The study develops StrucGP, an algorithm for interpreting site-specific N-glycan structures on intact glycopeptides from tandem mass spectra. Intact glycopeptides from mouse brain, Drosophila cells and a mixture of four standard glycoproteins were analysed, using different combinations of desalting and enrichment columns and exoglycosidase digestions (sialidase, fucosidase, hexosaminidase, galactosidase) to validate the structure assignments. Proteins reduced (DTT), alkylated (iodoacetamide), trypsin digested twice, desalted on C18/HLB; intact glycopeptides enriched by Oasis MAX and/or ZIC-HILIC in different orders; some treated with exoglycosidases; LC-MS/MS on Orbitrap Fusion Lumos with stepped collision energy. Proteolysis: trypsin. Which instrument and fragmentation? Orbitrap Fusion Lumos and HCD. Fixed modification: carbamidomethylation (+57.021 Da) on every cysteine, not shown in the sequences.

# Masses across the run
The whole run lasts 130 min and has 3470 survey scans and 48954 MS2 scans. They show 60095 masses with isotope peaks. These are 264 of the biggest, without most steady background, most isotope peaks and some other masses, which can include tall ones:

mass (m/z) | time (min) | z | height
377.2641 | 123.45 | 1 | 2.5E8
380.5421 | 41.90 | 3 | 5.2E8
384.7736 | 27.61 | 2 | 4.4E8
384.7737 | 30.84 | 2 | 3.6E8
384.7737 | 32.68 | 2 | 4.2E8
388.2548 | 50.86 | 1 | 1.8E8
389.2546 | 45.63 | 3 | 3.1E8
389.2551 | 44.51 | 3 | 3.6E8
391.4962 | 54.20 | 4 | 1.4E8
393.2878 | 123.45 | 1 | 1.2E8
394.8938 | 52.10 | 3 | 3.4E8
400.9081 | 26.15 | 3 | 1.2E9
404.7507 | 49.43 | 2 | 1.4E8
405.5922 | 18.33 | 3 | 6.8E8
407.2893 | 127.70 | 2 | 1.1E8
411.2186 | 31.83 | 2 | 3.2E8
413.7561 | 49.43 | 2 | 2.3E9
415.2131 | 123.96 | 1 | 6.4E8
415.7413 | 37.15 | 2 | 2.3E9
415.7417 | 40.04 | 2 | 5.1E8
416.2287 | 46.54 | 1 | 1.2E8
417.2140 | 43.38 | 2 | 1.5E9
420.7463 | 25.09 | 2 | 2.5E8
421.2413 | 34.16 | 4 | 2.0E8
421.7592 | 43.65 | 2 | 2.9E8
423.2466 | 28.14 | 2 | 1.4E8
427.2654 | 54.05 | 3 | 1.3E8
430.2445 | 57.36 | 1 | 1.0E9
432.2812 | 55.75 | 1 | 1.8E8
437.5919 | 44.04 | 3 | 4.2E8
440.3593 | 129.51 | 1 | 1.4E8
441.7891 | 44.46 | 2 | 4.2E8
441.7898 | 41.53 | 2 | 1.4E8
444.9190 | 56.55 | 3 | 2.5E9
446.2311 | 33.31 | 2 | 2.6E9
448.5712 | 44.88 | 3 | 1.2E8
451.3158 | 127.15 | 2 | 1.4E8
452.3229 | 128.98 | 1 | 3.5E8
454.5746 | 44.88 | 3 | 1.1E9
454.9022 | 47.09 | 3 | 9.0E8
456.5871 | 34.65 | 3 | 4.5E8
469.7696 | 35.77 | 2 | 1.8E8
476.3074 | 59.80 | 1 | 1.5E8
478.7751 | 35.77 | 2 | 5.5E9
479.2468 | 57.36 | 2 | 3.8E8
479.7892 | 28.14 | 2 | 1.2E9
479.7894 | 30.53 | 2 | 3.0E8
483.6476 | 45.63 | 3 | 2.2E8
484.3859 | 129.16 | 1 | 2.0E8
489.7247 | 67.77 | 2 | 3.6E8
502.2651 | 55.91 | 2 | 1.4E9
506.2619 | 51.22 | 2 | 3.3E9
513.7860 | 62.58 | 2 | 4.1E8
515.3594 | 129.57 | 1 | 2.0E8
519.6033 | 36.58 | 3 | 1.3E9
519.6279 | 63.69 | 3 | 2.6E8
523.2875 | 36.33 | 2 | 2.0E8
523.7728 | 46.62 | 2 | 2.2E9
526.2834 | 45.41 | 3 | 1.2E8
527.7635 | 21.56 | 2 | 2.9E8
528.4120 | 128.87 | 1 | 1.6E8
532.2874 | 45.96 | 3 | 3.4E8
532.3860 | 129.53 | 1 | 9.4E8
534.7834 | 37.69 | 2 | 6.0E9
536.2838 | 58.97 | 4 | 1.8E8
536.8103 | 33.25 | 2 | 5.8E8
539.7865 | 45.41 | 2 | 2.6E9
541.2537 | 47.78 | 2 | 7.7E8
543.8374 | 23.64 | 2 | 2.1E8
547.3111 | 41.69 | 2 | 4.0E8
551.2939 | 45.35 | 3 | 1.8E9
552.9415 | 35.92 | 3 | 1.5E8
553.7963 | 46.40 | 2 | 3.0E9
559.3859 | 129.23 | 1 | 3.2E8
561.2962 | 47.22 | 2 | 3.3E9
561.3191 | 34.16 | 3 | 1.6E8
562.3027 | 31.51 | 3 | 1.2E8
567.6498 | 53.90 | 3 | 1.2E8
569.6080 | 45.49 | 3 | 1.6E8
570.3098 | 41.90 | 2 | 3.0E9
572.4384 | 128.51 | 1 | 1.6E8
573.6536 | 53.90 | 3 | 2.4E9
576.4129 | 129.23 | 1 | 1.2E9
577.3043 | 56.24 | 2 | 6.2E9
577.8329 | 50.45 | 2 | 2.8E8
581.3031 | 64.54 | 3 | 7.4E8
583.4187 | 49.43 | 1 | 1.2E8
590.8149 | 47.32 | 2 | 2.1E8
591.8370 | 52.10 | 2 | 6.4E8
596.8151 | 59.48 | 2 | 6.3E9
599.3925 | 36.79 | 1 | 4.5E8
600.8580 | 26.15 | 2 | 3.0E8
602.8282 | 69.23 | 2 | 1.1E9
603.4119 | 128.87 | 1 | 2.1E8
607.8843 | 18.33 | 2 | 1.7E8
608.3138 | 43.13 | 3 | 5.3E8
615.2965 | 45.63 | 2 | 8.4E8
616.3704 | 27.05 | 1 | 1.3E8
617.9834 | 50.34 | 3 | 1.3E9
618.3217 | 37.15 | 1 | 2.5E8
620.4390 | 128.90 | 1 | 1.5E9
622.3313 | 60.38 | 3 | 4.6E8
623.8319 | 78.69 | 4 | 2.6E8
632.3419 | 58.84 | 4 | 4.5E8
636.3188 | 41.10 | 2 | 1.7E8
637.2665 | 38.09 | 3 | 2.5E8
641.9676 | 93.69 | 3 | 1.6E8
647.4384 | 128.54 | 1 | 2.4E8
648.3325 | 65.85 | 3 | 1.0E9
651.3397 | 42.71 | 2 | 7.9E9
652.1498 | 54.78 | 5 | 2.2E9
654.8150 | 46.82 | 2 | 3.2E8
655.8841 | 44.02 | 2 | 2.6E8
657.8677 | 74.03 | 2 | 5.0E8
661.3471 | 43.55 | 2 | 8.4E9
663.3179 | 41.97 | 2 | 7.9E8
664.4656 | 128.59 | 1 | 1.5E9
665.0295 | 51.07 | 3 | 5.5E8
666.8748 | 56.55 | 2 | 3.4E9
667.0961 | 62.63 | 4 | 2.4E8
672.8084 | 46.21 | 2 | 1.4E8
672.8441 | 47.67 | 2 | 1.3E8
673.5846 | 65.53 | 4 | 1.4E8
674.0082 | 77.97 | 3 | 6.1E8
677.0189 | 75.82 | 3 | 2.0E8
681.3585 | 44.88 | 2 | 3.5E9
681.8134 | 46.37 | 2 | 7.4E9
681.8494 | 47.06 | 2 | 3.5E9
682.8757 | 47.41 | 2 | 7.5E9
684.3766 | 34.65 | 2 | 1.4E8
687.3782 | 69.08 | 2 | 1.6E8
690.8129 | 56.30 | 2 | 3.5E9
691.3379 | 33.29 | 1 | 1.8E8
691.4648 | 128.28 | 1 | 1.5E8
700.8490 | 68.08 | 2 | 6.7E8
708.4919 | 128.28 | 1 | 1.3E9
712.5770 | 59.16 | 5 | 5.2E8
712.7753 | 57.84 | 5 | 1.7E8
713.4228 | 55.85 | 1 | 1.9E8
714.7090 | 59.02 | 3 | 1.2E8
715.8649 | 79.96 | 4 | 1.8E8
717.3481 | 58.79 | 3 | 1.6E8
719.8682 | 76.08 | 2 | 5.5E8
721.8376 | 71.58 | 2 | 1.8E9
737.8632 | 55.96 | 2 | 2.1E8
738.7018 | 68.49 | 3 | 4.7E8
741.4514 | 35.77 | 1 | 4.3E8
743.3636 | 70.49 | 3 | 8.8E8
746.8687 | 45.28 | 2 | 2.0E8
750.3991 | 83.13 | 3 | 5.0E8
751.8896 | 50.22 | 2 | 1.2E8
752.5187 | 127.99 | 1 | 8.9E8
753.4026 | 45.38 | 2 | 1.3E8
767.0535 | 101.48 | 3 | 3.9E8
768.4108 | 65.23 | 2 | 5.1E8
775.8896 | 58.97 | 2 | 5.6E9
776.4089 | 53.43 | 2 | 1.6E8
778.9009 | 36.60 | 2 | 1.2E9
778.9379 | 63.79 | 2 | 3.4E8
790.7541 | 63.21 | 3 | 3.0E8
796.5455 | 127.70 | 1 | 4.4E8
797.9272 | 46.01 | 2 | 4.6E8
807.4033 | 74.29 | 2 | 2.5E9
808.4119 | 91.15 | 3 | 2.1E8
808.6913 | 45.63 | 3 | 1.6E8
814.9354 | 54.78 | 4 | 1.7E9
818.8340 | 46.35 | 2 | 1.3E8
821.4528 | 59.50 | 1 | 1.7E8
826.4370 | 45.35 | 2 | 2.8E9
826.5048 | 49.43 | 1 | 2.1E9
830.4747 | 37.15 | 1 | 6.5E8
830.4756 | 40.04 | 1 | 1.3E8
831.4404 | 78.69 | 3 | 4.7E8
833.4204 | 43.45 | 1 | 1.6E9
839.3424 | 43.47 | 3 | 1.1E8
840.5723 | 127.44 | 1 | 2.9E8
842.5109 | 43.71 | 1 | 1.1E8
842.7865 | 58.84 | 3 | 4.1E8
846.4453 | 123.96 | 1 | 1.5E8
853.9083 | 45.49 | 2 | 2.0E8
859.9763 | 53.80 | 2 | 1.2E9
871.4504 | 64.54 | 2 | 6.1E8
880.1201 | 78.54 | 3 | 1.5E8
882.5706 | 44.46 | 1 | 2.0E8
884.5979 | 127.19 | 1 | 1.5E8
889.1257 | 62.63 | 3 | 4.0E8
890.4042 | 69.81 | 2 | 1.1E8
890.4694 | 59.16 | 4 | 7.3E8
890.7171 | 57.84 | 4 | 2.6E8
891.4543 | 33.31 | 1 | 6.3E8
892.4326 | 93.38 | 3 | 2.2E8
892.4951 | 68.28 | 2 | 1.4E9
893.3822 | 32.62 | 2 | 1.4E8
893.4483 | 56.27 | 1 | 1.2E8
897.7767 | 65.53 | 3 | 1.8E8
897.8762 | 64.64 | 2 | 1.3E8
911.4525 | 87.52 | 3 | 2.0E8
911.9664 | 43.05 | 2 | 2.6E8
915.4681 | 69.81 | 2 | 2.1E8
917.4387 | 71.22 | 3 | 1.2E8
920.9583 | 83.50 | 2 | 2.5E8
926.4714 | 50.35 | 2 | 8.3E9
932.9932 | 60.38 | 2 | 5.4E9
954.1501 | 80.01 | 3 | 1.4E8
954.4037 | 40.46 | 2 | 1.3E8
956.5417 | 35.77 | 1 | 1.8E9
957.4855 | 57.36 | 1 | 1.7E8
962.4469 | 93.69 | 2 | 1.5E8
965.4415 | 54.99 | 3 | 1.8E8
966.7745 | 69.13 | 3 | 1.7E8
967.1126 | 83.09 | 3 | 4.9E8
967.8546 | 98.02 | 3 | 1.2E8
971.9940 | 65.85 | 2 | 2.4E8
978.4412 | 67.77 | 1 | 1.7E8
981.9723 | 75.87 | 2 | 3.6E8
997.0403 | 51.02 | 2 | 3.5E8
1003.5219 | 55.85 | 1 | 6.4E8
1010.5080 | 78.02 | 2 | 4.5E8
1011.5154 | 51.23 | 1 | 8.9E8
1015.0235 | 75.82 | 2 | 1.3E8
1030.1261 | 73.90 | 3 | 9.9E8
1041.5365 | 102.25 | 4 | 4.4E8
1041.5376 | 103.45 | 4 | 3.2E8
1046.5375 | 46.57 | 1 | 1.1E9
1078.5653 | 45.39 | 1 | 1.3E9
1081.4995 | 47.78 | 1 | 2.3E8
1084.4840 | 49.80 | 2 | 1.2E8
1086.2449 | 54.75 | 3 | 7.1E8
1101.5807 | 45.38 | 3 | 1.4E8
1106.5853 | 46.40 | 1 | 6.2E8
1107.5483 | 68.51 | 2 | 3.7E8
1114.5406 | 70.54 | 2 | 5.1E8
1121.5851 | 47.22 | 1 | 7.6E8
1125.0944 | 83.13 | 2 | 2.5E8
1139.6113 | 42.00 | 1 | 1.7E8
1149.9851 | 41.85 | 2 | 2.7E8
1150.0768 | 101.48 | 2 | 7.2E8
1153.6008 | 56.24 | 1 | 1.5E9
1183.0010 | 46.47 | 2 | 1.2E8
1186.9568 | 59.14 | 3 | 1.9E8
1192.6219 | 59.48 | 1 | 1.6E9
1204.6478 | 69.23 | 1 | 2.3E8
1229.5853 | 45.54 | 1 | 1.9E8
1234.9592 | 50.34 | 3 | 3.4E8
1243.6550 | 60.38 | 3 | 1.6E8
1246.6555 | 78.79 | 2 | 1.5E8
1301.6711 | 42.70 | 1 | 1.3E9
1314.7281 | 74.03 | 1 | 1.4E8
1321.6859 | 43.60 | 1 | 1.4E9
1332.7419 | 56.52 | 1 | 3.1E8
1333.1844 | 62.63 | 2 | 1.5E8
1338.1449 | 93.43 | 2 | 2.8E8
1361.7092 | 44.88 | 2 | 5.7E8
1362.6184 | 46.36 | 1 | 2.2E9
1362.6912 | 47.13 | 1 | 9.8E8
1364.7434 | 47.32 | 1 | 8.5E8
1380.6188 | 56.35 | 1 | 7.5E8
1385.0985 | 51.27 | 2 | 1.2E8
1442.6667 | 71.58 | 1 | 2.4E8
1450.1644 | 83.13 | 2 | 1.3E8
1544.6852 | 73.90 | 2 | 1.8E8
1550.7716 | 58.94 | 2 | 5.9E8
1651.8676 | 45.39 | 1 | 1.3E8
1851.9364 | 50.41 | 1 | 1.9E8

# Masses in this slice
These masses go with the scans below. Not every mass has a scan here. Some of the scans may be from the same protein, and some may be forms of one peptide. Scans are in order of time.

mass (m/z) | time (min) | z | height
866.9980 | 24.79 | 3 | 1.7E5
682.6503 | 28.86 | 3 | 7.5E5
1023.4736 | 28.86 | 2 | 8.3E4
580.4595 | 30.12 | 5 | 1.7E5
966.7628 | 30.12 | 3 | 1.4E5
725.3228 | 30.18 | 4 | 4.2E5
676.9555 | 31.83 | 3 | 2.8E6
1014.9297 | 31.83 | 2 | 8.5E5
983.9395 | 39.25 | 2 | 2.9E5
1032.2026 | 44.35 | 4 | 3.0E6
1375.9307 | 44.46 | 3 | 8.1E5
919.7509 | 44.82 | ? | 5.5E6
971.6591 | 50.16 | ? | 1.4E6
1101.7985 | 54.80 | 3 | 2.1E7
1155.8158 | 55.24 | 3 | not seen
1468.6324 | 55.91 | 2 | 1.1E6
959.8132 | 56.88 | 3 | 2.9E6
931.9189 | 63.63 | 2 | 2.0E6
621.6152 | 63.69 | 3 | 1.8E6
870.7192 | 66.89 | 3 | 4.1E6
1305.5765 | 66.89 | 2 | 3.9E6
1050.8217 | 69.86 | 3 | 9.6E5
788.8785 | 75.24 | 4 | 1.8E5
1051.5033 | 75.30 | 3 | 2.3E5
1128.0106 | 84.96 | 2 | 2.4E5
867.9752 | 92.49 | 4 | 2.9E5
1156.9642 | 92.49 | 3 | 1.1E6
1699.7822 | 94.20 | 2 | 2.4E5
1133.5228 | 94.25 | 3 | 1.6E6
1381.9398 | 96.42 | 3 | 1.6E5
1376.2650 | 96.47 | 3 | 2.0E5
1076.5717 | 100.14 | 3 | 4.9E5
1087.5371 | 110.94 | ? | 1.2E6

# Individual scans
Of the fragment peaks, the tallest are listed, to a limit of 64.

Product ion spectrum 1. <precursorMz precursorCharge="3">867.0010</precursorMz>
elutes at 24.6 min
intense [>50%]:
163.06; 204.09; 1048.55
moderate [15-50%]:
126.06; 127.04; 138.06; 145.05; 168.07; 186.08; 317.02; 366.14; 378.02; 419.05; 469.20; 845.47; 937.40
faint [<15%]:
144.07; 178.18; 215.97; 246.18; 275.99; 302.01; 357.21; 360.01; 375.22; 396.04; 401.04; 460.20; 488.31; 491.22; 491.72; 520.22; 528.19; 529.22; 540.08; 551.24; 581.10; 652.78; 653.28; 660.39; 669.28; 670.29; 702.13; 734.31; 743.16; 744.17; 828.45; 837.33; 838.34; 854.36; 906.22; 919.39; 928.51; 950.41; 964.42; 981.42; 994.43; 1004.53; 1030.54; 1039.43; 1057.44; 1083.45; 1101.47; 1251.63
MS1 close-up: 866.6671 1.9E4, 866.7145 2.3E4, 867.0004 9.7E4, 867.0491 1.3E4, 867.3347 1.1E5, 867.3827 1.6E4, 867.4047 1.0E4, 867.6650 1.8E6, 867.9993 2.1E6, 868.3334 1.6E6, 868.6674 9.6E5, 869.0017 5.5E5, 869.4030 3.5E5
Sequence: no peptide assigned

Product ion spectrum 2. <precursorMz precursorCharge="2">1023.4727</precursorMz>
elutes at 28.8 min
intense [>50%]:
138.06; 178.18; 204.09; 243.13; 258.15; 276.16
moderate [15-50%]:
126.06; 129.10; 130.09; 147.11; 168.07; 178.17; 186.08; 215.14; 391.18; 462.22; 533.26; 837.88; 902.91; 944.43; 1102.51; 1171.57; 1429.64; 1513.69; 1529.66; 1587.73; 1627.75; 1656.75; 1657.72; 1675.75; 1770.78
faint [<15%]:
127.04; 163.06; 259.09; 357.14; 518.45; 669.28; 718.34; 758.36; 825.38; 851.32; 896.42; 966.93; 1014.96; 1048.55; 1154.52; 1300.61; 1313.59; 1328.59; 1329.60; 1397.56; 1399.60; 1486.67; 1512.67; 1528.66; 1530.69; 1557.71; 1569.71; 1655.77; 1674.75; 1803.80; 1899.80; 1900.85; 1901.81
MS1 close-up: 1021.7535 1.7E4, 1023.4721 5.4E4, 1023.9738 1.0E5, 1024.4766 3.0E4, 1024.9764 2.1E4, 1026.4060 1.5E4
Sequence: IEESGTEEARPEGQAADEK 0.99
Ion assignments: y1-H2O at 129.10; y1-NH3 at 130.09; y1 at 147.11; a2 at 215.14; b2 at 243.13; y2-H2O at 258.15; EE internal at 259.09; y2 at 276.16; y3 at 391.18; y4 at 462.22; y5 at 533.26; y7 at 718.34; y16^2 at 837.88; y9 at 944.43; y18^2 at 966.93; precursor-NH3^2 at 1014.96; b10 at 1102.51; y11 at 1171.57; y12 at 1300.61; b12 at 1328.59; b12+i at 1329.60; y13 at 1429.64; y14-H2O at 1512.67; b14 at 1513.69; y14 at 1530.69; y15-H2O at 1569.71; y15 at 1587.73; a16 at 1627.75; b16 at 1655.77; y16-H2O at 1656.75; y16-NH3 at 1657.72; y16 at 1674.75; y16+i at 1675.75; b17 at 1770.78; y17 at 1803.80; b18 at 1899.80

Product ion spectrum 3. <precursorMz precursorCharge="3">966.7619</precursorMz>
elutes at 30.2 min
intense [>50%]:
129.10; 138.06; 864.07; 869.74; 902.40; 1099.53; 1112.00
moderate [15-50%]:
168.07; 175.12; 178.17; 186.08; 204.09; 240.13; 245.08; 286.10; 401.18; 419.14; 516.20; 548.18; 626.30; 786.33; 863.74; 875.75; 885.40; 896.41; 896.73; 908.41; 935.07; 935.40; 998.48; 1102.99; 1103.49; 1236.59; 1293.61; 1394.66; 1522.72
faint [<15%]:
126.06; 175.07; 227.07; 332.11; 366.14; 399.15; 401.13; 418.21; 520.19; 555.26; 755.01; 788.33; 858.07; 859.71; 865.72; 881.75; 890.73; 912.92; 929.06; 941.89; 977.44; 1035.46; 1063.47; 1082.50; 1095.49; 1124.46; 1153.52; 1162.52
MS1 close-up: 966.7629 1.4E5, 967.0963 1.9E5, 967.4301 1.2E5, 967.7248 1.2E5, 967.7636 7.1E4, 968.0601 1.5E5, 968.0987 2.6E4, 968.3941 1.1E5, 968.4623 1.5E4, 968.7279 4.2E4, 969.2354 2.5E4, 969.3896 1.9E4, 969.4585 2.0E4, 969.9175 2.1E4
Sequence: SSEDEKPGDESSQQTGHTIVCAHQDR 0.99
Ion assignments: b2 at 175.07; y1 at 175.12; ED-H2O internal at 227.07; ED internal at 245.08; b3-H2O at 286.10; SED internal at 332.11; PGDE internal at 399.15; b4-H2O at 401.13; y3-NH3 at 401.18; y3 at 418.21; b4 at 419.14; a5 at 520.19; b5 at 548.18; y4 at 555.26; y5 at 626.30; y6 at 786.33; y7 at 885.40; y16^2 at 912.92; b18-H2O^2 at 941.89; y17^2 at 977.44; y8 at 998.48; y19^2 at 1063.47; y9-NH3 at 1082.50; y9 at 1099.53; y20-H2O^2 at 1102.99; y20-NH3^2 at 1103.49; y20^2 at 1112.00; y10 at 1236.59; y11 at 1293.61; y12 at 1394.66; y13 at 1522.72

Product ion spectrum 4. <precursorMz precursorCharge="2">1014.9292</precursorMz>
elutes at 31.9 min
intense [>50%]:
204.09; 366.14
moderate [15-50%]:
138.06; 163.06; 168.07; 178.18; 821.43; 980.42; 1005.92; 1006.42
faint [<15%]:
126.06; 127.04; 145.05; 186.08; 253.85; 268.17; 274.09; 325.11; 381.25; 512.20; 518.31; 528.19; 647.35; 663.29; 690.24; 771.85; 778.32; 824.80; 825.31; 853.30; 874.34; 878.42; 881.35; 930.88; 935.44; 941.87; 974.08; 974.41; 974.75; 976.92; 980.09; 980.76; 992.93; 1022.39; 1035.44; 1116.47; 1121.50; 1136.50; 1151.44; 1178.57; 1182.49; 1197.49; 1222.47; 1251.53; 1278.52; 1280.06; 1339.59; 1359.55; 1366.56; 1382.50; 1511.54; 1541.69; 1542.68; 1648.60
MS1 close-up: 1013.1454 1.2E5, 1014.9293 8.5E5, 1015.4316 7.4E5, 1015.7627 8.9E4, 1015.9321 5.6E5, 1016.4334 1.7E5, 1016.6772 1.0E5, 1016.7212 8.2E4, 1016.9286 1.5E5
Sequence: PAVIHECAEEDDSENGEK 0.99
Ion assignments: b3 at 268.17; b4 at 381.25; b5 at 518.31; b6 at 647.35; y6 at 663.29; y7 at 778.32; y14^2 at 824.80; y14^2+i at 825.31; b8 at 878.42; y15^2 at 881.35; y16^2 at 930.88; b17^2 at 941.87; precursor-H2O^2 at 1005.92; precursor-NH3^2 at 1006.42; y9 at 1022.39; b10 at 1136.50; y10 at 1151.44; y11 at 1222.47; b11 at 1251.53; b12 at 1366.56; y12 at 1382.50; y13 at 1511.54; y14 at 1648.60

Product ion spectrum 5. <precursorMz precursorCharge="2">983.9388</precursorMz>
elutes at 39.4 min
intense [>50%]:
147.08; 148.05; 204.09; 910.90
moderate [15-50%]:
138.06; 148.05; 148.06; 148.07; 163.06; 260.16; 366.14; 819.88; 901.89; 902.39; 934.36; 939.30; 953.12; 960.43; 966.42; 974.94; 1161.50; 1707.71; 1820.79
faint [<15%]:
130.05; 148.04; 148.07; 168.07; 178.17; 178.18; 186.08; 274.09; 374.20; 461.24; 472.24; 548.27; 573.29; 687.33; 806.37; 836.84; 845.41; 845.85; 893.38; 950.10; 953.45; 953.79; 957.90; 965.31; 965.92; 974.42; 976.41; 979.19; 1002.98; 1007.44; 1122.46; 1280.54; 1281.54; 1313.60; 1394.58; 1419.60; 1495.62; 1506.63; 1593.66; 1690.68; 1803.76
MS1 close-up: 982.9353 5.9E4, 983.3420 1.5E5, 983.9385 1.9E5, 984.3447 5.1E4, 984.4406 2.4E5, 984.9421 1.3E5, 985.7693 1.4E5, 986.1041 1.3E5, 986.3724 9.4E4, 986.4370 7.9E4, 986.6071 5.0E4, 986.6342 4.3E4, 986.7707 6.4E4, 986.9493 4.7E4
Sequence: ALASETNGTDSNGSNSSNIQ 0.99
Ion assignments: y1-NH3 at 130.05; y1 at 147.08; y2 at 260.16; y3 at 374.20; y4 at 461.24; b5 at 472.24; y5 at 548.27; b6 at 573.29; b7 at 687.33; y8 at 806.37; b9 at 845.41; y9-H2O at 902.39; b10 at 960.43; precursor-H2O^2 at 974.94; y10 at 1007.44; y11 at 1122.46; b12 at 1161.50; y13 at 1280.54; y13+i at 1281.54; y14 at 1394.58; b15 at 1419.60; y15 at 1495.62; b16 at 1506.63; b17 at 1593.66; b18-NH3 at 1690.68; b18 at 1707.71; b19-NH3 at 1803.76; b19 at 1820.79

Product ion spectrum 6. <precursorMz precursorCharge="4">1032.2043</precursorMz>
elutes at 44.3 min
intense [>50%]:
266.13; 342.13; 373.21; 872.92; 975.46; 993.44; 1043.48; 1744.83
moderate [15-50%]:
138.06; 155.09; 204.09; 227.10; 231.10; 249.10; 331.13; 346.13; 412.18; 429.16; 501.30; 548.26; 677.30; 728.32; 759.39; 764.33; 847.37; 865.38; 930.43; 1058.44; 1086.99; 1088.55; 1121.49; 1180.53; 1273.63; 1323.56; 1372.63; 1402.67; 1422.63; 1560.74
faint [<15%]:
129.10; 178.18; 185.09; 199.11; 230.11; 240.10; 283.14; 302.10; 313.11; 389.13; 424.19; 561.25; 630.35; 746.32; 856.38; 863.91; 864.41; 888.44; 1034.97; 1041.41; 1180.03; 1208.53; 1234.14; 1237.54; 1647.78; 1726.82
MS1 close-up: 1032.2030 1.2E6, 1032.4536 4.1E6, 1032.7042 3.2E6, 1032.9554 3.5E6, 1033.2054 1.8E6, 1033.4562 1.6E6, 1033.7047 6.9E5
Sequence: HQPGQESTQQSDVTEDGESPEDPSGTEGQLSEEEKPEK 0.99
Ion assignments: y1-H2O at 129.10; SP internal at 185.09; PE-CO internal at 199.11; PE internal at 227.10; TQ internal at 230.11; TE internal at 231.10; b2-NH3 at 249.10; b2 at 266.13; QPG internal at 283.14; EDG internal at 302.10; QSD-H2O internal at 313.11; QSD internal at 331.13; PED internal at 342.13; TED internal at 346.13; y3 at 373.21; DGES internal at 389.13; PGQE internal at 412.18; b8-H2O^2 at 424.19; SPED internal at 429.16; y4 at 501.30; b5 at 548.26; b10^2 at 561.25; y5 at 630.35; b6 at 677.30; b7-H2O at 746.32; y6 at 759.39; b7 at 764.33; b8-H2O at 847.37; y16-H2O^2 at 863.91; y16-NH3^2 at 864.41; b8 at 865.38; y16^2 at 872.92; y7 at 888.44; y17^2 at 930.43; y8 at 975.46; b9 at 993.44; y19-NH3^2 at 1034.97; y19^2 at 1043.48; y20^2 at 1086.99; y9 at 1088.55; b10 at 1121.49; y22^2 at 1180.03; y22^2+i at 1180.53; b11 at 1208.53; y23^2 at 1237.54; y11 at 1273.63; b12 at 1323.56; y12 at 1402.67; b13 at 1422.63; y14 at 1560.74; y15 at 1647.78; y16-H2O at 1726.82; y16 at 1744.83

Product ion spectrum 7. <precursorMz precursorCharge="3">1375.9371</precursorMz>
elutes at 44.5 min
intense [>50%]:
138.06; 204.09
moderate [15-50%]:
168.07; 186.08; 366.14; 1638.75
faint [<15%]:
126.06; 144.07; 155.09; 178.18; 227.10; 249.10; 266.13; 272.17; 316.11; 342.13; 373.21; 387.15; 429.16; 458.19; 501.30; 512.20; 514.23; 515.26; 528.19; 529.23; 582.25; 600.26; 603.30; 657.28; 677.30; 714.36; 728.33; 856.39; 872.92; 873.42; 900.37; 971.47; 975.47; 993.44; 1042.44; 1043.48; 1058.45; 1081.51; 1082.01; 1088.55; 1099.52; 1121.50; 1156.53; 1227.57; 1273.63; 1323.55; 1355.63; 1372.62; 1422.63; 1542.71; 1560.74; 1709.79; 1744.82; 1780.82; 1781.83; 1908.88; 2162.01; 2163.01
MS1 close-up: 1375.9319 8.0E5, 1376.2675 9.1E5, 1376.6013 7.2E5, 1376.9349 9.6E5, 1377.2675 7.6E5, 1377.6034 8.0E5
Same neutral mass as scan 6, in a different charge state and at about the same time. Shared peaks include that scan's y4, y8, y9, y11, y14, y16, y16^2 and y19^2.
Sequence: HQPGQESTQQSDVTEDGESPEDPSGTEGQLSEEEKPEK 0.90
Ion assignments: b2-NH3 at 249.10; b2 at 266.13; y3 at 373.21; y4 at 501.30; b6 at 677.30; y16^2 at 872.92; y16^2+i at 873.42; y8 at 975.47; b9 at 993.44; y19^2 at 1043.48; y9 at 1088.55; b10 at 1121.50; y11 at 1273.63; b12 at 1323.55; b13 at 1422.63; y14 at 1560.74; y16 at 1744.82
Likely interfering peptide: DEAAAAAGGEGAAAPGEQAGGAGAEGAAGGEPR/2 at m/z 1376.12, with y2 at 272.17; b3 at 316.11; b4 at 387.15; b5 at 458.19; y5 at 515.26; b6 at 529.23; b7 at 600.26; b8 at 657.28; y8 at 714.36; b11 at 900.37; y13 at 1099.52; y14 at 1156.53; y15 at 1227.57; y16 at 1355.63; y19 at 1638.75; y20 at 1709.79; y21 at 1780.82; y23 at 1908.88

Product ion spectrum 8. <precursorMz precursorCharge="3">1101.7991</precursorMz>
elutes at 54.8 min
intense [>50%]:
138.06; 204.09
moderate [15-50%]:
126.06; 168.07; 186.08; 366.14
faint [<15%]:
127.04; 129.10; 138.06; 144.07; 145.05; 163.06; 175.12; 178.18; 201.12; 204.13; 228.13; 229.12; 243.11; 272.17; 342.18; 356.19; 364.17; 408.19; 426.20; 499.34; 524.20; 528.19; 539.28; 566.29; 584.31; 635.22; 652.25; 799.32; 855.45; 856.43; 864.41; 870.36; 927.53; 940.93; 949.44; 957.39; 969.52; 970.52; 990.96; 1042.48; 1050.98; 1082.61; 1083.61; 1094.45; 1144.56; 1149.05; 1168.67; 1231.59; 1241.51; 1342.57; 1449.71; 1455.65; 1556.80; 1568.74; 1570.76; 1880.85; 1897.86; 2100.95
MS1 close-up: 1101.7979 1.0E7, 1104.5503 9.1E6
Sequence: GNGTLITFHSAFQCCGK, glycosylated (about 1404 Da of glycan, composition uncertain), taking the precursor as the M+2 isotope peak 0.90
Ion assignments: y1-H2O at 129.10; oxonium HexNAc fragment at 138.06; oxonium HexNAc fragment at 144.07; oxonium HexNAc-2H2O at 168.07; oxonium HexNAc-H2O at 186.08; oxonium HexNAc at 204.09; y2 at 204.13; y3 at 364.17; oxonium HexHexNAc at 366.14; b5-NH3 at 426.20; y4 at 524.20; oxonium Hex2HexNAc at 528.19; b6-NH3 at 539.28; y5-NH3 at 635.22; y5 at 652.25; y6 at 799.32; y7 at 870.36; Y0^2 at 949.44; y8 at 957.39; Y1^2 at 1050.98; y9 at 1094.45; y10 at 1241.51; y11 at 1342.57; y12 at 1455.65; y13 at 1568.74; Y0 at 1897.86; Y1 at 2100.95

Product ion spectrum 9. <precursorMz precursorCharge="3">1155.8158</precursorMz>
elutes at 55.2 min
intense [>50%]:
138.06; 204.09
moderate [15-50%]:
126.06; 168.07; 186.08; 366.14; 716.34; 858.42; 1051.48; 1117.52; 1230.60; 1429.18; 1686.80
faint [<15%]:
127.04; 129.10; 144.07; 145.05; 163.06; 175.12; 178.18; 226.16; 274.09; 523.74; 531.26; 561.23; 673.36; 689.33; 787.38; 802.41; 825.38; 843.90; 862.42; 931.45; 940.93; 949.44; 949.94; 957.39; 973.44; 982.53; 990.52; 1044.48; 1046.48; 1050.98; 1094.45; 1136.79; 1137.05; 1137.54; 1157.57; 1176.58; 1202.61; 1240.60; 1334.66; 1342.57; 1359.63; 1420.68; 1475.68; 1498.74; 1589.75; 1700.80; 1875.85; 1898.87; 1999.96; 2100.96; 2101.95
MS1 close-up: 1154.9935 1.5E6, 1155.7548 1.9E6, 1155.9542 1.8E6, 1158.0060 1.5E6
Sequence: no reliable match

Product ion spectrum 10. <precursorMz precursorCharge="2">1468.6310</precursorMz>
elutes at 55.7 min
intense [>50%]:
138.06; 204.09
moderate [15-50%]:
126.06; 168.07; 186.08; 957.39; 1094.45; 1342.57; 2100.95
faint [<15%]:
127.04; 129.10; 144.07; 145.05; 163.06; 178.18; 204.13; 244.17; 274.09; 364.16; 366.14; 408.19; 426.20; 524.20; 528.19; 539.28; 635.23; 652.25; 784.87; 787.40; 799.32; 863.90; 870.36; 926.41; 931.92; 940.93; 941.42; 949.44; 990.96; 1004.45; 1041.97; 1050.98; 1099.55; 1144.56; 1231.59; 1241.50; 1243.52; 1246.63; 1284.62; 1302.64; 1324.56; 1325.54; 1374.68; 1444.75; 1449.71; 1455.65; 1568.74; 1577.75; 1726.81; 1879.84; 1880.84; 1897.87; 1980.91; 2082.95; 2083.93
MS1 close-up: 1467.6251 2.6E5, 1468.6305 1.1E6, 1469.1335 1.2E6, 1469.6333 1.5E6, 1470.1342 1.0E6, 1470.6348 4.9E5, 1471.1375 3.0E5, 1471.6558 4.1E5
Sequence: GNGTLITFHSAFQCCGK carrying about 1038 Da of N-glycan of unsettled composition 0.90
Ion assignments: y1-H2O at 129.10; oxonium HexNAc fragment at 138.06; oxonium HexNAc fragment at 144.07; oxonium HexNAc-2H2O at 168.07; oxonium HexNAc-H2O at 186.08; oxonium HexNAc at 204.09; y2 at 204.13; y3 at 364.16; oxonium HexHexNAc at 366.14; b5-NH3 at 426.20; y4 at 524.20; oxonium Hex2HexNAc at 528.19; b6-NH3 at 539.28; y5-NH3 at 635.23; y5 at 652.25; y13^2 at 784.87; b8-NH3 at 787.40; y6 at 799.32; y15^2 at 863.90; y7 at 870.36; Y0^2 at 949.44; y8 at 957.39; Y1^2 at 1050.98; y9 at 1094.45; b11 at 1099.55; b12 at 1246.63; y11-H2O at 1324.56; y11-NH3 at 1325.54; y11 at 1342.57; b13 at 1374.68; y12 at 1455.65; y13 at 1568.74; y15 at 1726.81; Y0 at 1897.87; Y1 at 2100.95

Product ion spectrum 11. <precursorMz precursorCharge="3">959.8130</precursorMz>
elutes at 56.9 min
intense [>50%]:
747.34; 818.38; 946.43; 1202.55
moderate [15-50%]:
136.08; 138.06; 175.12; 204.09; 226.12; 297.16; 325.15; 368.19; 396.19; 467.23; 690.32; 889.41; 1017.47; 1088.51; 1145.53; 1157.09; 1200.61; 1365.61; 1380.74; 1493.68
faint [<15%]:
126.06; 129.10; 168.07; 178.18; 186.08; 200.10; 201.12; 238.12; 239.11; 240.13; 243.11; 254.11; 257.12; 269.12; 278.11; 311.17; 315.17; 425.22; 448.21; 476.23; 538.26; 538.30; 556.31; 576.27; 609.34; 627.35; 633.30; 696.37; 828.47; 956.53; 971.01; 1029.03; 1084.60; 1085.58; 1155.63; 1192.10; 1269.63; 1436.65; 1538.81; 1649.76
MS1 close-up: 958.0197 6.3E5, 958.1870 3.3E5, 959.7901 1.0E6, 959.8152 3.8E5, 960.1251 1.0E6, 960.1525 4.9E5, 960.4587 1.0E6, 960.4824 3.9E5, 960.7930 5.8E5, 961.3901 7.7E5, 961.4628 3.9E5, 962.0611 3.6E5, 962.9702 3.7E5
Sequence: GDVGPEGLRGPSGIPGPMGLPGNMGQPGM[Oxidation]K selected as M+1 0.55; alternatively ATAANSLLACEFLLQNGANVNQADSAGR selected as M+1 0.10
The fragments do not clearly separate these candidates.
Ion assignments, taking the likeliest candidate: y4 at 448.21; y5 at 576.27; y6 at 633.30; y11 at 1145.53; y12 at 1202.55

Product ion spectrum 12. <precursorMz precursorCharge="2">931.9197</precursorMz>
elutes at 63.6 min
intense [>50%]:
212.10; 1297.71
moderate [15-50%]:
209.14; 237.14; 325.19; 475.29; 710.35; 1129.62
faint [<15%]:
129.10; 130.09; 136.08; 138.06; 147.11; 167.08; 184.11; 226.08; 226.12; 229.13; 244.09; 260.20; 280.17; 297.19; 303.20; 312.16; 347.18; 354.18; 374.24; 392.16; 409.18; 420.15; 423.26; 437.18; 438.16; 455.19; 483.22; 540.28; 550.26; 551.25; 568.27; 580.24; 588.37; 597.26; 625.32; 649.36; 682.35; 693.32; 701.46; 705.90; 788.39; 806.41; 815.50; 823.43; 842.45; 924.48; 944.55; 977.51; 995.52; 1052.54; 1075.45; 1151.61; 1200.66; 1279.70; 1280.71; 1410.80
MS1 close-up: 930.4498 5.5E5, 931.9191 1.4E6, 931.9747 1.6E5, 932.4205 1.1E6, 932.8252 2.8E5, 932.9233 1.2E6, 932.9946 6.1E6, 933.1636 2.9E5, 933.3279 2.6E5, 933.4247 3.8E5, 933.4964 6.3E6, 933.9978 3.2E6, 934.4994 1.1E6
Sequence: HVQSMYEEAYSDYLK 0.90
Ion assignments: y1-H2O at 129.10; y1-NH3 at 130.09; immonium Y at 136.08; y1 at 147.11; a2 at 209.14; b2 at 237.14; y2 at 260.20; b3-H2O at 347.18; y3 at 423.26; y5 at 625.32; y6 at 788.39; b9 at 1075.45

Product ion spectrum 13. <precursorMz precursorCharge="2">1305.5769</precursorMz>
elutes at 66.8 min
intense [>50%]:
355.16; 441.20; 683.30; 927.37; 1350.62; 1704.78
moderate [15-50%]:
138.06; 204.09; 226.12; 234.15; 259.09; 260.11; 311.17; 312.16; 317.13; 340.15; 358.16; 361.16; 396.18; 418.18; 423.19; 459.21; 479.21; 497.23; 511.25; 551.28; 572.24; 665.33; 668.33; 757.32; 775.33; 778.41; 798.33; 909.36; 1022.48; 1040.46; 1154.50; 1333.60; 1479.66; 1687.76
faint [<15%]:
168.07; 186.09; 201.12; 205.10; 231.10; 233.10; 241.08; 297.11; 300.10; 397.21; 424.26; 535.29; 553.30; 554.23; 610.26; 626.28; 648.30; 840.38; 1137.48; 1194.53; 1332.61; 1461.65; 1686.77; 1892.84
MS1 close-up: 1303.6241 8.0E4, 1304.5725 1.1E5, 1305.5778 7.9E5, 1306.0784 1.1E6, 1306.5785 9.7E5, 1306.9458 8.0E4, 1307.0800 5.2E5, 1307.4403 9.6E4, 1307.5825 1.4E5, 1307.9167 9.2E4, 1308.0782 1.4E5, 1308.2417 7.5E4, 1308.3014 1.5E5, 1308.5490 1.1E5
Sequence: EEVTMQGMPQEPVNIEDGDNYSK 0.99
Ion assignments: QG internal at 186.09; VT internal at 201.12; TM-CO internal at 205.10; PQ internal at 226.12; a2 at 231.10; TM internal at 233.10; y2 at 234.15; b2-H2O at 241.08; b2 at 259.09; MQ internal at 260.11; PVN internal at 311.17; MQG internal at 317.13; b3-H2O at 340.15; PQE internal at 355.16; b3 at 358.16; TMQ internal at 361.16; y3 at 397.21; TMQG internal at 418.18; PVNI internal at 424.26; b4-H2O at 441.20; b4 at 459.21; y4 at 511.25; PQEPV internal at 551.28; PVNIE internal at 553.30; b5-H2O at 572.24; y5 at 626.28; PQEPVN internal at 665.33; PVNIED internal at 668.33; y6 at 683.30; b7-H2O at 757.32; b7 at 775.33; y7 at 798.33; y8-H2O at 909.36; y8 at 927.37; y9 at 1040.46; y10-NH3 at 1137.48; y10 at 1154.50; y12-H2O at 1332.61; y12-NH3 at 1333.60; y12 at 1350.62; y13-H2O at 1461.65; y13 at 1479.66; y15-H2O at 1686.77; y15-NH3 at 1687.76; y15 at 1704.78; y17 at 1892.84

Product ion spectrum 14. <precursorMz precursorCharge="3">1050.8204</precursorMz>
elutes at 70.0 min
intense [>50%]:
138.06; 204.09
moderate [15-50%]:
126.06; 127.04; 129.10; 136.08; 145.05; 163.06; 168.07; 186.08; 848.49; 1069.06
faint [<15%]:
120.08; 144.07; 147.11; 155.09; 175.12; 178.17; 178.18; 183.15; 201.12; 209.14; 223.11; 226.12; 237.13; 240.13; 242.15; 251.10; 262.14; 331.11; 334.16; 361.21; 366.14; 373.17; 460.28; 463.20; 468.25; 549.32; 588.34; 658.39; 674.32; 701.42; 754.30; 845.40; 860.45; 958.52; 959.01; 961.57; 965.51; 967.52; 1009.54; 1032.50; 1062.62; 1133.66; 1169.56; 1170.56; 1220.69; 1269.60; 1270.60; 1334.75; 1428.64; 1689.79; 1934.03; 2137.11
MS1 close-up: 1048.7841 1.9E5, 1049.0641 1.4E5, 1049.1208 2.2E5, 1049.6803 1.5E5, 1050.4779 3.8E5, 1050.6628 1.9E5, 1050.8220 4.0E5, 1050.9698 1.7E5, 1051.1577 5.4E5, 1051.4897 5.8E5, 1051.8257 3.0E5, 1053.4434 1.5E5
Sequence: EKDLN[Glycan:HexNAc2Hex5]NSATIFLQVVDK 0.90
Ion assignments: immonium F at 120.08; y1-H2O at 129.10; oxonium HexNAc fragment at 138.06; oxonium HexNAc fragment at 144.07; y1 at 147.11; oxonium HexNAc-2H2O at 168.07; oxonium HexNAc-H2O at 186.08; oxonium HexNAc at 204.09; b2-H2O at 240.13; LQ internal at 242.15; y2 at 262.14; y3 at 361.21; oxonium HexHexNAc at 366.14; b3 at 373.17; y4 at 460.28; b4-H2O at 468.25; y5 at 588.34; y6 at 701.42; y7 at 848.49; y8 at 961.57; Y0^2 at 967.52; y9 at 1062.62; Y1^2 at 1069.06; y10 at 1133.66; y11 at 1220.69; Y0 at 1934.03; Y1 at 2137.11

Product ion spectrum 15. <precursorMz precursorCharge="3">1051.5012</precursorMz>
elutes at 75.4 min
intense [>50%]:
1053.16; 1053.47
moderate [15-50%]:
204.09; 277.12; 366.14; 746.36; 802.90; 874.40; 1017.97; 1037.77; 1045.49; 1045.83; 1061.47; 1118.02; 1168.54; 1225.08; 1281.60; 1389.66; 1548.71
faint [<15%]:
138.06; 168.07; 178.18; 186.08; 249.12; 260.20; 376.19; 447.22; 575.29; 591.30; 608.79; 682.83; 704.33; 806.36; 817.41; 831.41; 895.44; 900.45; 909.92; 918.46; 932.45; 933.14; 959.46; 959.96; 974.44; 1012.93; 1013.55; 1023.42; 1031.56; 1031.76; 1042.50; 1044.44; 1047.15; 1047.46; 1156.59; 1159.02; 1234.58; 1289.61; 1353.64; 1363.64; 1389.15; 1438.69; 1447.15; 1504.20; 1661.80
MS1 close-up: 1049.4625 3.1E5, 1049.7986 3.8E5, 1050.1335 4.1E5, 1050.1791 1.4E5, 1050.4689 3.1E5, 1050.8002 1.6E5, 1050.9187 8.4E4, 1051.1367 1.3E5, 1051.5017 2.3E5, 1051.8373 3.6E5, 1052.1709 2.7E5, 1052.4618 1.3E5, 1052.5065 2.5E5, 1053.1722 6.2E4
Sequence: RPYADESLHFFQIGQESNEEAISEDLK 0.99
Ion assignments: y2 at 260.20; y5 at 591.30; b10^2 at 608.79; b12^2 at 746.36; b13^2 at 802.90; b14^2 at 831.41; b15^2 at 895.44; b8 at 932.45; b16^2 at 959.96; y18^2 at 1042.50; precursor-H2O^3 at 1045.49; precursor-NH3^3 at 1045.83; y11 at 1234.58; b22^2 at 1281.60; b11 at 1363.64; b25^2 at 1447.15; y14 at 1548.71; b14 at 1661.80
Likely interfering peptide: FEVAQELTLSSEAPQEADSFM[Oxidation]GVESGHIK/3 at m/z 1051.50, with b2 at 277.12; b3 at 376.19; b4 at 447.22; b5 at 575.29; b6 at 704.33; b7 at 817.41; b8 at 918.46

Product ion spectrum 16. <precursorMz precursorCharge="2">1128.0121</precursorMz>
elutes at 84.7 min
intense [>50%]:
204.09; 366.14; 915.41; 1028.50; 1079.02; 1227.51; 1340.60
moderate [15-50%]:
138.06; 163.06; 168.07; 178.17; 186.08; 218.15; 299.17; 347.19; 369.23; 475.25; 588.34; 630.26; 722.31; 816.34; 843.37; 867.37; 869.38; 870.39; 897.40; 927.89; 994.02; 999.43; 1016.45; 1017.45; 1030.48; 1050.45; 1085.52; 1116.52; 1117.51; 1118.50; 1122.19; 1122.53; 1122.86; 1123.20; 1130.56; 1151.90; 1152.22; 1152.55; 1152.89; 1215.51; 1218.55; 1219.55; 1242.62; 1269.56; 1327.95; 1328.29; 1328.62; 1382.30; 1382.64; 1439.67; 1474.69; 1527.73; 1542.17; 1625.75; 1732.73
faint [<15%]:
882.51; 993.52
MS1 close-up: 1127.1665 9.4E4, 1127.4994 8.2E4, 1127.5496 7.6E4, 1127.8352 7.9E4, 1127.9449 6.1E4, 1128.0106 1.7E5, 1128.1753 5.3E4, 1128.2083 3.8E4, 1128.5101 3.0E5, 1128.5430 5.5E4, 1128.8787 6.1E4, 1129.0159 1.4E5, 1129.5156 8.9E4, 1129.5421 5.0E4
Sequence: ELEEEWVIVS[Phospho]DEEIQEAK 0.95
Ion assignments: y2 at 218.15; y3 at 347.19; y4 at 475.25; y5 at 588.34; b5 at 630.26; b6 at 816.34; y14-NH3^2 at 869.38; b7-H2O at 897.40; b7 at 915.41; b8 at 1028.50; y9-H3PO4 at 1030.48; precursor-H3PO4^2 at 1079.02; y10 at 1227.51; y11-H3PO4 at 1242.62; y11 at 1340.60; y12 at 1439.67; y13 at 1625.75

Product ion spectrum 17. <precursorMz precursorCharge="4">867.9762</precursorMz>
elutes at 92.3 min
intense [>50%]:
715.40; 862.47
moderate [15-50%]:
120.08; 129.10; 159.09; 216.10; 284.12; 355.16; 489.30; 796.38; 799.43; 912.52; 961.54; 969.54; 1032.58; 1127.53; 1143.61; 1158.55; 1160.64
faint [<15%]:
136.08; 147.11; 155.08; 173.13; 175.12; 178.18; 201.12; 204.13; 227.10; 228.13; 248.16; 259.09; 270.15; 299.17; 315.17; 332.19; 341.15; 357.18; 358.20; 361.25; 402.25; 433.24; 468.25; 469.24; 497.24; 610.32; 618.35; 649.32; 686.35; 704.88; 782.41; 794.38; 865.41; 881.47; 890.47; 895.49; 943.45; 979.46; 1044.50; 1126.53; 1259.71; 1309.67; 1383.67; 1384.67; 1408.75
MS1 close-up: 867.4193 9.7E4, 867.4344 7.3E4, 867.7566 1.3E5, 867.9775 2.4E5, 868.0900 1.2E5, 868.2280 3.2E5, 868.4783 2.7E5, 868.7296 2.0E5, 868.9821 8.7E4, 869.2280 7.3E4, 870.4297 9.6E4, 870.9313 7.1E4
Sequence: IKQDSNLIGPEGGVLSSTVVSQVQAVFPEGALTK 0.99
Ion assignments: immonium F at 120.08; y1-H2O at 129.10; y1 at 147.11; GP internal at 155.08; LS-CO internal at 173.13; LS internal at 201.12; SQ internal at 216.10; PE internal at 227.10; NL internal at 228.13; y2 at 248.16; GPE internal at 284.12; VQA internal at 299.17; SNL internal at 315.17; GPEG internal at 341.15; PEGA internal at 355.16; y7^2 at 358.20; y3 at 361.25; b4-NH3 at 468.25; y5 at 489.30; y6 at 618.35; b6 at 686.35; b14^2 at 704.88; y7 at 715.40; b7-NH3 at 782.41; b7 at 799.43; y8 at 862.47; b8-NH3 at 895.49; b8 at 912.52; y9 at 961.54; b9 at 969.54; y10 at 1032.58; y11-NH3 at 1143.61; y11 at 1160.64; y12 at 1259.71; b13 at 1309.67; b14 at 1408.75

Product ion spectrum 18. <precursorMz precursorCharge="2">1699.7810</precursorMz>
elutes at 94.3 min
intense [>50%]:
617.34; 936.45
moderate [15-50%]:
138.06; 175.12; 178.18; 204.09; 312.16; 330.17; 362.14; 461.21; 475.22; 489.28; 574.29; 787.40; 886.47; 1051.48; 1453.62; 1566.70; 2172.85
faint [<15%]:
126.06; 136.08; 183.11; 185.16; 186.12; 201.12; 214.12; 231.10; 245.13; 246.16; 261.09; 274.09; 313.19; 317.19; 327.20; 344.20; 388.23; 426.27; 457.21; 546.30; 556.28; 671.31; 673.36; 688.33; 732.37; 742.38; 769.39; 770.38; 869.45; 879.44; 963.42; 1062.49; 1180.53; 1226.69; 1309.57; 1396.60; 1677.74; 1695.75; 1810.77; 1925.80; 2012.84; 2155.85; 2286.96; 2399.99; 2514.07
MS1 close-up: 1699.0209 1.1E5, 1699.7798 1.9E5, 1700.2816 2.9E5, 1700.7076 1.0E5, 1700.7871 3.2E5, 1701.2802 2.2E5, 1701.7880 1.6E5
Sequence: VTEMLVNVLNICSDDELGSEEDGFDGATAAAR 0.99
Ion assignments: y1 at 175.12; b2-H2O at 183.11; VN-CO internal at 186.12; b2 at 201.12; VN internal at 214.12; TE internal at 231.10; ML internal at 245.13; y2 at 246.16; EM internal at 261.09; b3-H2O at 312.16; VNV internal at 313.19; y3 at 317.19; LVN internal at 327.20; b3 at 330.17; MLV internal at 344.20; TEM internal at 362.14; y4 at 388.23; LVNV internal at 426.27; b4 at 461.21; TEML internal at 475.22; y5 at 489.28; a5 at 546.30; b5-H2O at 556.28; b5 at 574.29; y7 at 617.34; b6 at 673.36; y8 at 732.37; b7-H2O at 769.39; b7-NH3 at 770.38; b7 at 787.40; b8-NH3 at 869.45; y9 at 879.44; b8 at 886.47; y10 at 936.45; y11 at 1051.48; y12 at 1180.53; b11 at 1226.69; y13 at 1309.57; y14 at 1396.60; y15 at 1453.62; y16 at 1566.70; y17-H2O at 1677.74; y17 at 1695.75; y18 at 1810.77; y19 at 1925.80; y20 at 2012.84; y21-NH3 at 2155.85; y21 at 2172.85; y23 at 2399.99

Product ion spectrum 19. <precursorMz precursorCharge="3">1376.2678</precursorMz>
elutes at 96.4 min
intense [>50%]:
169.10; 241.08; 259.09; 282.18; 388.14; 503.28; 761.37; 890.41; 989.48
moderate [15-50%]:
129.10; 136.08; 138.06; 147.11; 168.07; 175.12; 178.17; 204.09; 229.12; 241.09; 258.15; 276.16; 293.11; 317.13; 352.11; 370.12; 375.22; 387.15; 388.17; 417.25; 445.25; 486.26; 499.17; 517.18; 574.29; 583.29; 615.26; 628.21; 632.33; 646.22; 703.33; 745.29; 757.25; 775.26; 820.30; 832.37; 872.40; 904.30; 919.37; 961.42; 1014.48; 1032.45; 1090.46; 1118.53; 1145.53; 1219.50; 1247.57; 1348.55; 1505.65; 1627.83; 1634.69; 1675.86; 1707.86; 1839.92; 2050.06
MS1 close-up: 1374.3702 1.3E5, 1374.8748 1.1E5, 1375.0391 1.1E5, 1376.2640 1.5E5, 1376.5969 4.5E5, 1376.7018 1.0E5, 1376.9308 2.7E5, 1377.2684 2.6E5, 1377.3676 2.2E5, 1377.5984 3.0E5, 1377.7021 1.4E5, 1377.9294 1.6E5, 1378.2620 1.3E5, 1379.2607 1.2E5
Sequence: GMQAMDGEVLLPALYEEEEEEEEEEEEVEEEQVEK 0.99
Ion assignments: y1-H2O at 129.10; immonium Y at 136.08; y1 at 147.11; y2-H2O at 258.15; y2 at 276.16; LPA internal at 282.18; b3 at 317.13; EEE-H2O internal at 370.12; y3 at 375.22; EEQ internal at 387.15; EEE internal at 388.14; b4 at 388.17; PALY internal at 445.25; y4-NH3 at 486.26; y4 at 503.28; EEEE internal at 517.18; PALYE internal at 574.29; y5 at 632.33; PALYEE internal at 703.33; y6 at 761.37; b8 at 820.30; y7-H2O at 872.40; y7 at 890.41; b9 at 919.37; y8 at 989.48; b10 at 1032.45; y9 at 1118.53; b11 at 1145.53; y10 at 1247.57; y12 at 1505.65; y13 at 1634.69

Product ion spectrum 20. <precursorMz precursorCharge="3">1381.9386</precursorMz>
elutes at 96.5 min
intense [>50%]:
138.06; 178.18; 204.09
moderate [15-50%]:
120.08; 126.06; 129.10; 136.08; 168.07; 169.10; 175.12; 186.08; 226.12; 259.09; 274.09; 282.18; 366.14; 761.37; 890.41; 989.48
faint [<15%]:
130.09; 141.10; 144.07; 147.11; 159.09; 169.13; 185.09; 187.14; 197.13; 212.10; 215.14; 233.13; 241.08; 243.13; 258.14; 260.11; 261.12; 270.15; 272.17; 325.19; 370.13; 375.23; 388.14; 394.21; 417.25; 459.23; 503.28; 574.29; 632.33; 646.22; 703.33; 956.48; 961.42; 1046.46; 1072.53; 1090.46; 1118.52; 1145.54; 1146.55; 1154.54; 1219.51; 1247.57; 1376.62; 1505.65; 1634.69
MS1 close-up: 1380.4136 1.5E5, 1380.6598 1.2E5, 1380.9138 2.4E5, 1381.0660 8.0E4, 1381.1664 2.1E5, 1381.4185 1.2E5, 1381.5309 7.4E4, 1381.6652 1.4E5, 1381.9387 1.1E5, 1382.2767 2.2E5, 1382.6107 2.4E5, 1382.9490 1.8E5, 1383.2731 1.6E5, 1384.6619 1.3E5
Sequence: GMQAM[Oxidation]DGEVLLPALYEEEEEEEEEEEEVEEEQVEK selected as M+1 0.35; alternatively GMQAMDGEVLLP[Oxidation]ALYEEEEEEEEEEEEVEEEQVEK selected as M+1 0.30; alternatively GM[Oxidation]QAMDGEVLLPALYEEEEEEEEEEEEVEEEQVEK selected as M+1 0.25
Too few site-determining ions to place the modification firmly.
Ion assignments, taking the likeliest candidate: y1-H2O at 129.10; y1-NH3 at 130.09; immonium Y at 136.08; y1 at 147.11; y2-H2O at 258.14; y3 at 375.23; y4 at 503.28; y5 at 632.33; y6 at 761.37; y7 at 890.41; y8 at 989.48; y9 at 1118.52; y10 at 1247.57; y11 at 1376.62; y12 at 1505.65; y13 at 1634.69

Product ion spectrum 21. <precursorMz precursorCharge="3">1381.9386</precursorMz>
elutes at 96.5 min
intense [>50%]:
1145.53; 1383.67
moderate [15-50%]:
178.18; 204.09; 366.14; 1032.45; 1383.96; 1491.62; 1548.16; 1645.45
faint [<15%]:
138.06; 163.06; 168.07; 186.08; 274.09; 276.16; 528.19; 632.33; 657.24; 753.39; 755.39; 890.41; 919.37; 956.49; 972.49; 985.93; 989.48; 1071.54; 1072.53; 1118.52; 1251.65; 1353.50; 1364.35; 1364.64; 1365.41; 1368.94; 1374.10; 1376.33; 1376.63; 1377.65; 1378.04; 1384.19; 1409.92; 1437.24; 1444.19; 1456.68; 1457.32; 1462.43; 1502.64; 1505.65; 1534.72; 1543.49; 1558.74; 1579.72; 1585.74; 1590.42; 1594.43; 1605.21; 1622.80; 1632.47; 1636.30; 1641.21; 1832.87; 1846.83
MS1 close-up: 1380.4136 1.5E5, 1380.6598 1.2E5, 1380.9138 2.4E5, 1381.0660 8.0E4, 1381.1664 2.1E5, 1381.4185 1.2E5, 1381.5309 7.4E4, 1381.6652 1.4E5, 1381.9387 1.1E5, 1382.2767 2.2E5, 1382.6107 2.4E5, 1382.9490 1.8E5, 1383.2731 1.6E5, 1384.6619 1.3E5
Sequence: GMQAMDGEVLLP[Oxidation]ALYEEEEEEEEEEEEVEEEQVEK selected as M+1 0.85
Ion assignments: y2 at 276.16; y5 at 632.33; y7 at 890.41; b9 at 919.37; y8 at 989.48; b10 at 1032.45; y9 at 1118.52; b11 at 1145.53; y12 at 1505.65; b17-NH3 at 1846.83

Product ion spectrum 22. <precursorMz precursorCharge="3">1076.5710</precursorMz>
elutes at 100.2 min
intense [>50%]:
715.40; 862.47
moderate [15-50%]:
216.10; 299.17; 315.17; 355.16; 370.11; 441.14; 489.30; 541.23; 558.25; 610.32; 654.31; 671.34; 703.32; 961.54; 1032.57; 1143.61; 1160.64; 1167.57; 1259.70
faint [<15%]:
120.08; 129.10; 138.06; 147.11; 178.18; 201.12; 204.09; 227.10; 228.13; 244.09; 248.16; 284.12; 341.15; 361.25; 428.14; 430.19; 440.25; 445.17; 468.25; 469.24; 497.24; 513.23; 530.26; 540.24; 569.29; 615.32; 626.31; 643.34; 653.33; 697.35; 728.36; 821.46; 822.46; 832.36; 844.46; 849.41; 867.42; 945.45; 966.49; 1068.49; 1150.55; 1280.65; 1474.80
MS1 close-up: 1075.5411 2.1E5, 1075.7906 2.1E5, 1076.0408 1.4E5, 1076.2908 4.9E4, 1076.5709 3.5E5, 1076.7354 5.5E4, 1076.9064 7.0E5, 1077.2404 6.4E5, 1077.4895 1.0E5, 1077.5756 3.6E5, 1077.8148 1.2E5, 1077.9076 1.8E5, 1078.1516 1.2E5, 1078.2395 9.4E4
Relative to scan 17, this peptide measures about 241.18 Da lighter. Recurring here: scan 17's y3, y5, y7, y8, y9, y10, y11 and y12. Shifted by that mass: scan 17's b6 to 445.17 (b4 here), b7 to 558.25 (b5 here), b8 to 671.34 (b6 here), b9 to 728.36 (b7 here), b13 to 1068.49 (b11 here).
Sequence: QDSNLIGPEGGVLSSTVVSQVQAVFPEGALTK 0.99
Ion assignments: immonium F at 120.08; y1-H2O at 129.10; y1 at 147.11; LS internal at 201.12; a2 at 216.10; PE internal at 227.10; NL internal at 228.13; b2 at 244.09; y2 at 248.16; GPE internal at 284.12; VQA internal at 299.17; SNL internal at 315.17; GPEG internal at 341.15; PEGA internal at 355.16; y3 at 361.25; b4-NH3 at 428.14; DSNL internal at 430.19; b4 at 445.17; PEGAL internal at 468.25; y5 at 489.30; a5 at 530.26; b5-H2O at 540.24; b5-NH3 at 541.23; b5 at 558.25; PEGALT internal at 569.29; a6 at 643.34; b6-H2O at 653.33; b6-NH3 at 654.31; b6 at 671.34; y7 at 715.40; b7 at 728.36; y8-H2O at 844.46; y8 at 862.47; y9 at 961.54; y10 at 1032.57; b11 at 1068.49; y11-NH3 at 1143.61; b12-NH3 at 1150.55; y11 at 1160.64; b12 at 1167.57; y12 at 1259.70; b13 at 1280.65; y14 at 1474.80

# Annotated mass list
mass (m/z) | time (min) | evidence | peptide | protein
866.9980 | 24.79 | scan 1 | unassigned | -
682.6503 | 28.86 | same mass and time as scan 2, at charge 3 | IEESGTEEARPEGQAADEK | Smarcc2
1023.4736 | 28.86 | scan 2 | IEESGTEEARPEGQAADEK | Smarcc2
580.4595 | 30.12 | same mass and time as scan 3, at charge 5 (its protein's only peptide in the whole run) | SSEDEKPGDESSQQTGHTIVCAHQDR | Acbd5 (rests on one peptide)
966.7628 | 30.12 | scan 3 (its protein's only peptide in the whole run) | SSEDEKPGDESSQQTGHTIVCAHQDR | Acbd5 (rests on one peptide)
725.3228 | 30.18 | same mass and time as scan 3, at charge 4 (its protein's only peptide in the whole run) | SSEDEKPGDESSQQTGHTIVCAHQDR | Acbd5 (rests on one peptide)
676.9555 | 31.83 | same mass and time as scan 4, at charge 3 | PAVIHECAEEDDSENGEK | Ank2
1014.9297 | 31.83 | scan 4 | PAVIHECAEEDDSENGEK | Ank2
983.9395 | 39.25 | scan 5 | ALASETNGTDSNGSNSSNIQ | Ppp3ca
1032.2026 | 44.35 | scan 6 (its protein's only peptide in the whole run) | HQPGQESTQQSDVTEDGESPEDPSGTEGQLSEEEKPEK | Bscl2 (rests on one peptide)
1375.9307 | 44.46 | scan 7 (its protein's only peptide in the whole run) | HQPGQESTQQSDVTEDGESPEDPSGTEGQLSEEEKPEK | Bscl2 (rests on one peptide)
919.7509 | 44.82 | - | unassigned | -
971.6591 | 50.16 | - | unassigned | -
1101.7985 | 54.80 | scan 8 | GNGTLITFHSAFQCCGK with an N-glycan of about 1404 Da, composition not settled, taking the precursor as the M+2 isotope peak | Tspan2
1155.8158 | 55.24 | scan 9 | unassigned | -
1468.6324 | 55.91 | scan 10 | GNGTLITFHSAFQCCGK with an N-glycan of about 1038 Da, composition not settled | Tspan2
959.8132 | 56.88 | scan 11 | GDVGPEGLRGPSGIPGPMGLPGNMGQPGM[Oxidation]K selected as M+1 (uncertain) | -
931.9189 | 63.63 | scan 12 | HVQSMYEEAYSDYLK | Tspan2
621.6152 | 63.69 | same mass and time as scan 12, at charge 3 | HVQSMYEEAYSDYLK | Tspan2
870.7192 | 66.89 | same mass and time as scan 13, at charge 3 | EEVTMQGMPQEPVNIEDGDNYSK | Ank2
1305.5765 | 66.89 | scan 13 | EEVTMQGMPQEPVNIEDGDNYSK | Ank2
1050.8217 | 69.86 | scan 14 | EKDLN[Glycan:HexNAc2Hex5]NSATIFLQVVDK | Scn4b
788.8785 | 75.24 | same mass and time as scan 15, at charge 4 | RPYADESLHFFQIGQESNEEAISEDLK | Ank2
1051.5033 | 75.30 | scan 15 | RPYADESLHFFQIGQESNEEAISEDLK | Ank2
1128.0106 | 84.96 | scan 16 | ELEEEWVIVS[Phospho]DEEIQEAK | Ank2
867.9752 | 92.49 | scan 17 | IKQDSNLIGPEGGVLSSTVVSQVQAVFPEGALTK | Ank2
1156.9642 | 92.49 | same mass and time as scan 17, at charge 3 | IKQDSNLIGPEGGVLSSTVVSQVQAVFPEGALTK | Ank2
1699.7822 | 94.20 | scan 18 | VTEMLVNVLNICSDDELGSEEDGFDGATAAAR | Ppp3ca
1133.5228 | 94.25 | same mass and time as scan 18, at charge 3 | VTEMLVNVLNICSDDELGSEEDGFDGATAAAR | Ppp3ca
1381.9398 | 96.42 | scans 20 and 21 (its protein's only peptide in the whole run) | GMQAMDGEVLLP[Oxidation]ALYEEEEEEEEEEEEVEEEQVEK selected as M+1 | Ccdc136 (rests on one peptide)
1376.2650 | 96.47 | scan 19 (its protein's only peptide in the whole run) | GMQAMDGEVLLPALYEEEEEEEEEEEEVEEEQVEK | Ccdc136 (rests on one peptide)
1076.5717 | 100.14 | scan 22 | QDSNLIGPEGGVLSSTVVSQVQAVFPEGALTK | Ank2
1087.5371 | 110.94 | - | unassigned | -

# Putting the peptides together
- Scans 4, 13, 15, 16, 17 and 22: 6 peptides of Ankyrin-2 (Ank2, Q8C8R3). These scans cover residues 1124-1157, 1553-1570, 2521-2538, 3079-3105 and 3857-3879 of its 3898 residues.
- Scans 5 and 18: 2 peptides of Protein phosphatase 3 catalytic subunit alpha (Ppp3ca, P63328). These scans cover residues 361-392 and 502-521 of its 521 residues.
- Scans 8, 10 and 12: 2 peptides of Tetraspanin-2 (Tspan2, Q922J6). These scans cover residues 119-133 and 138-154 of its 221 residues.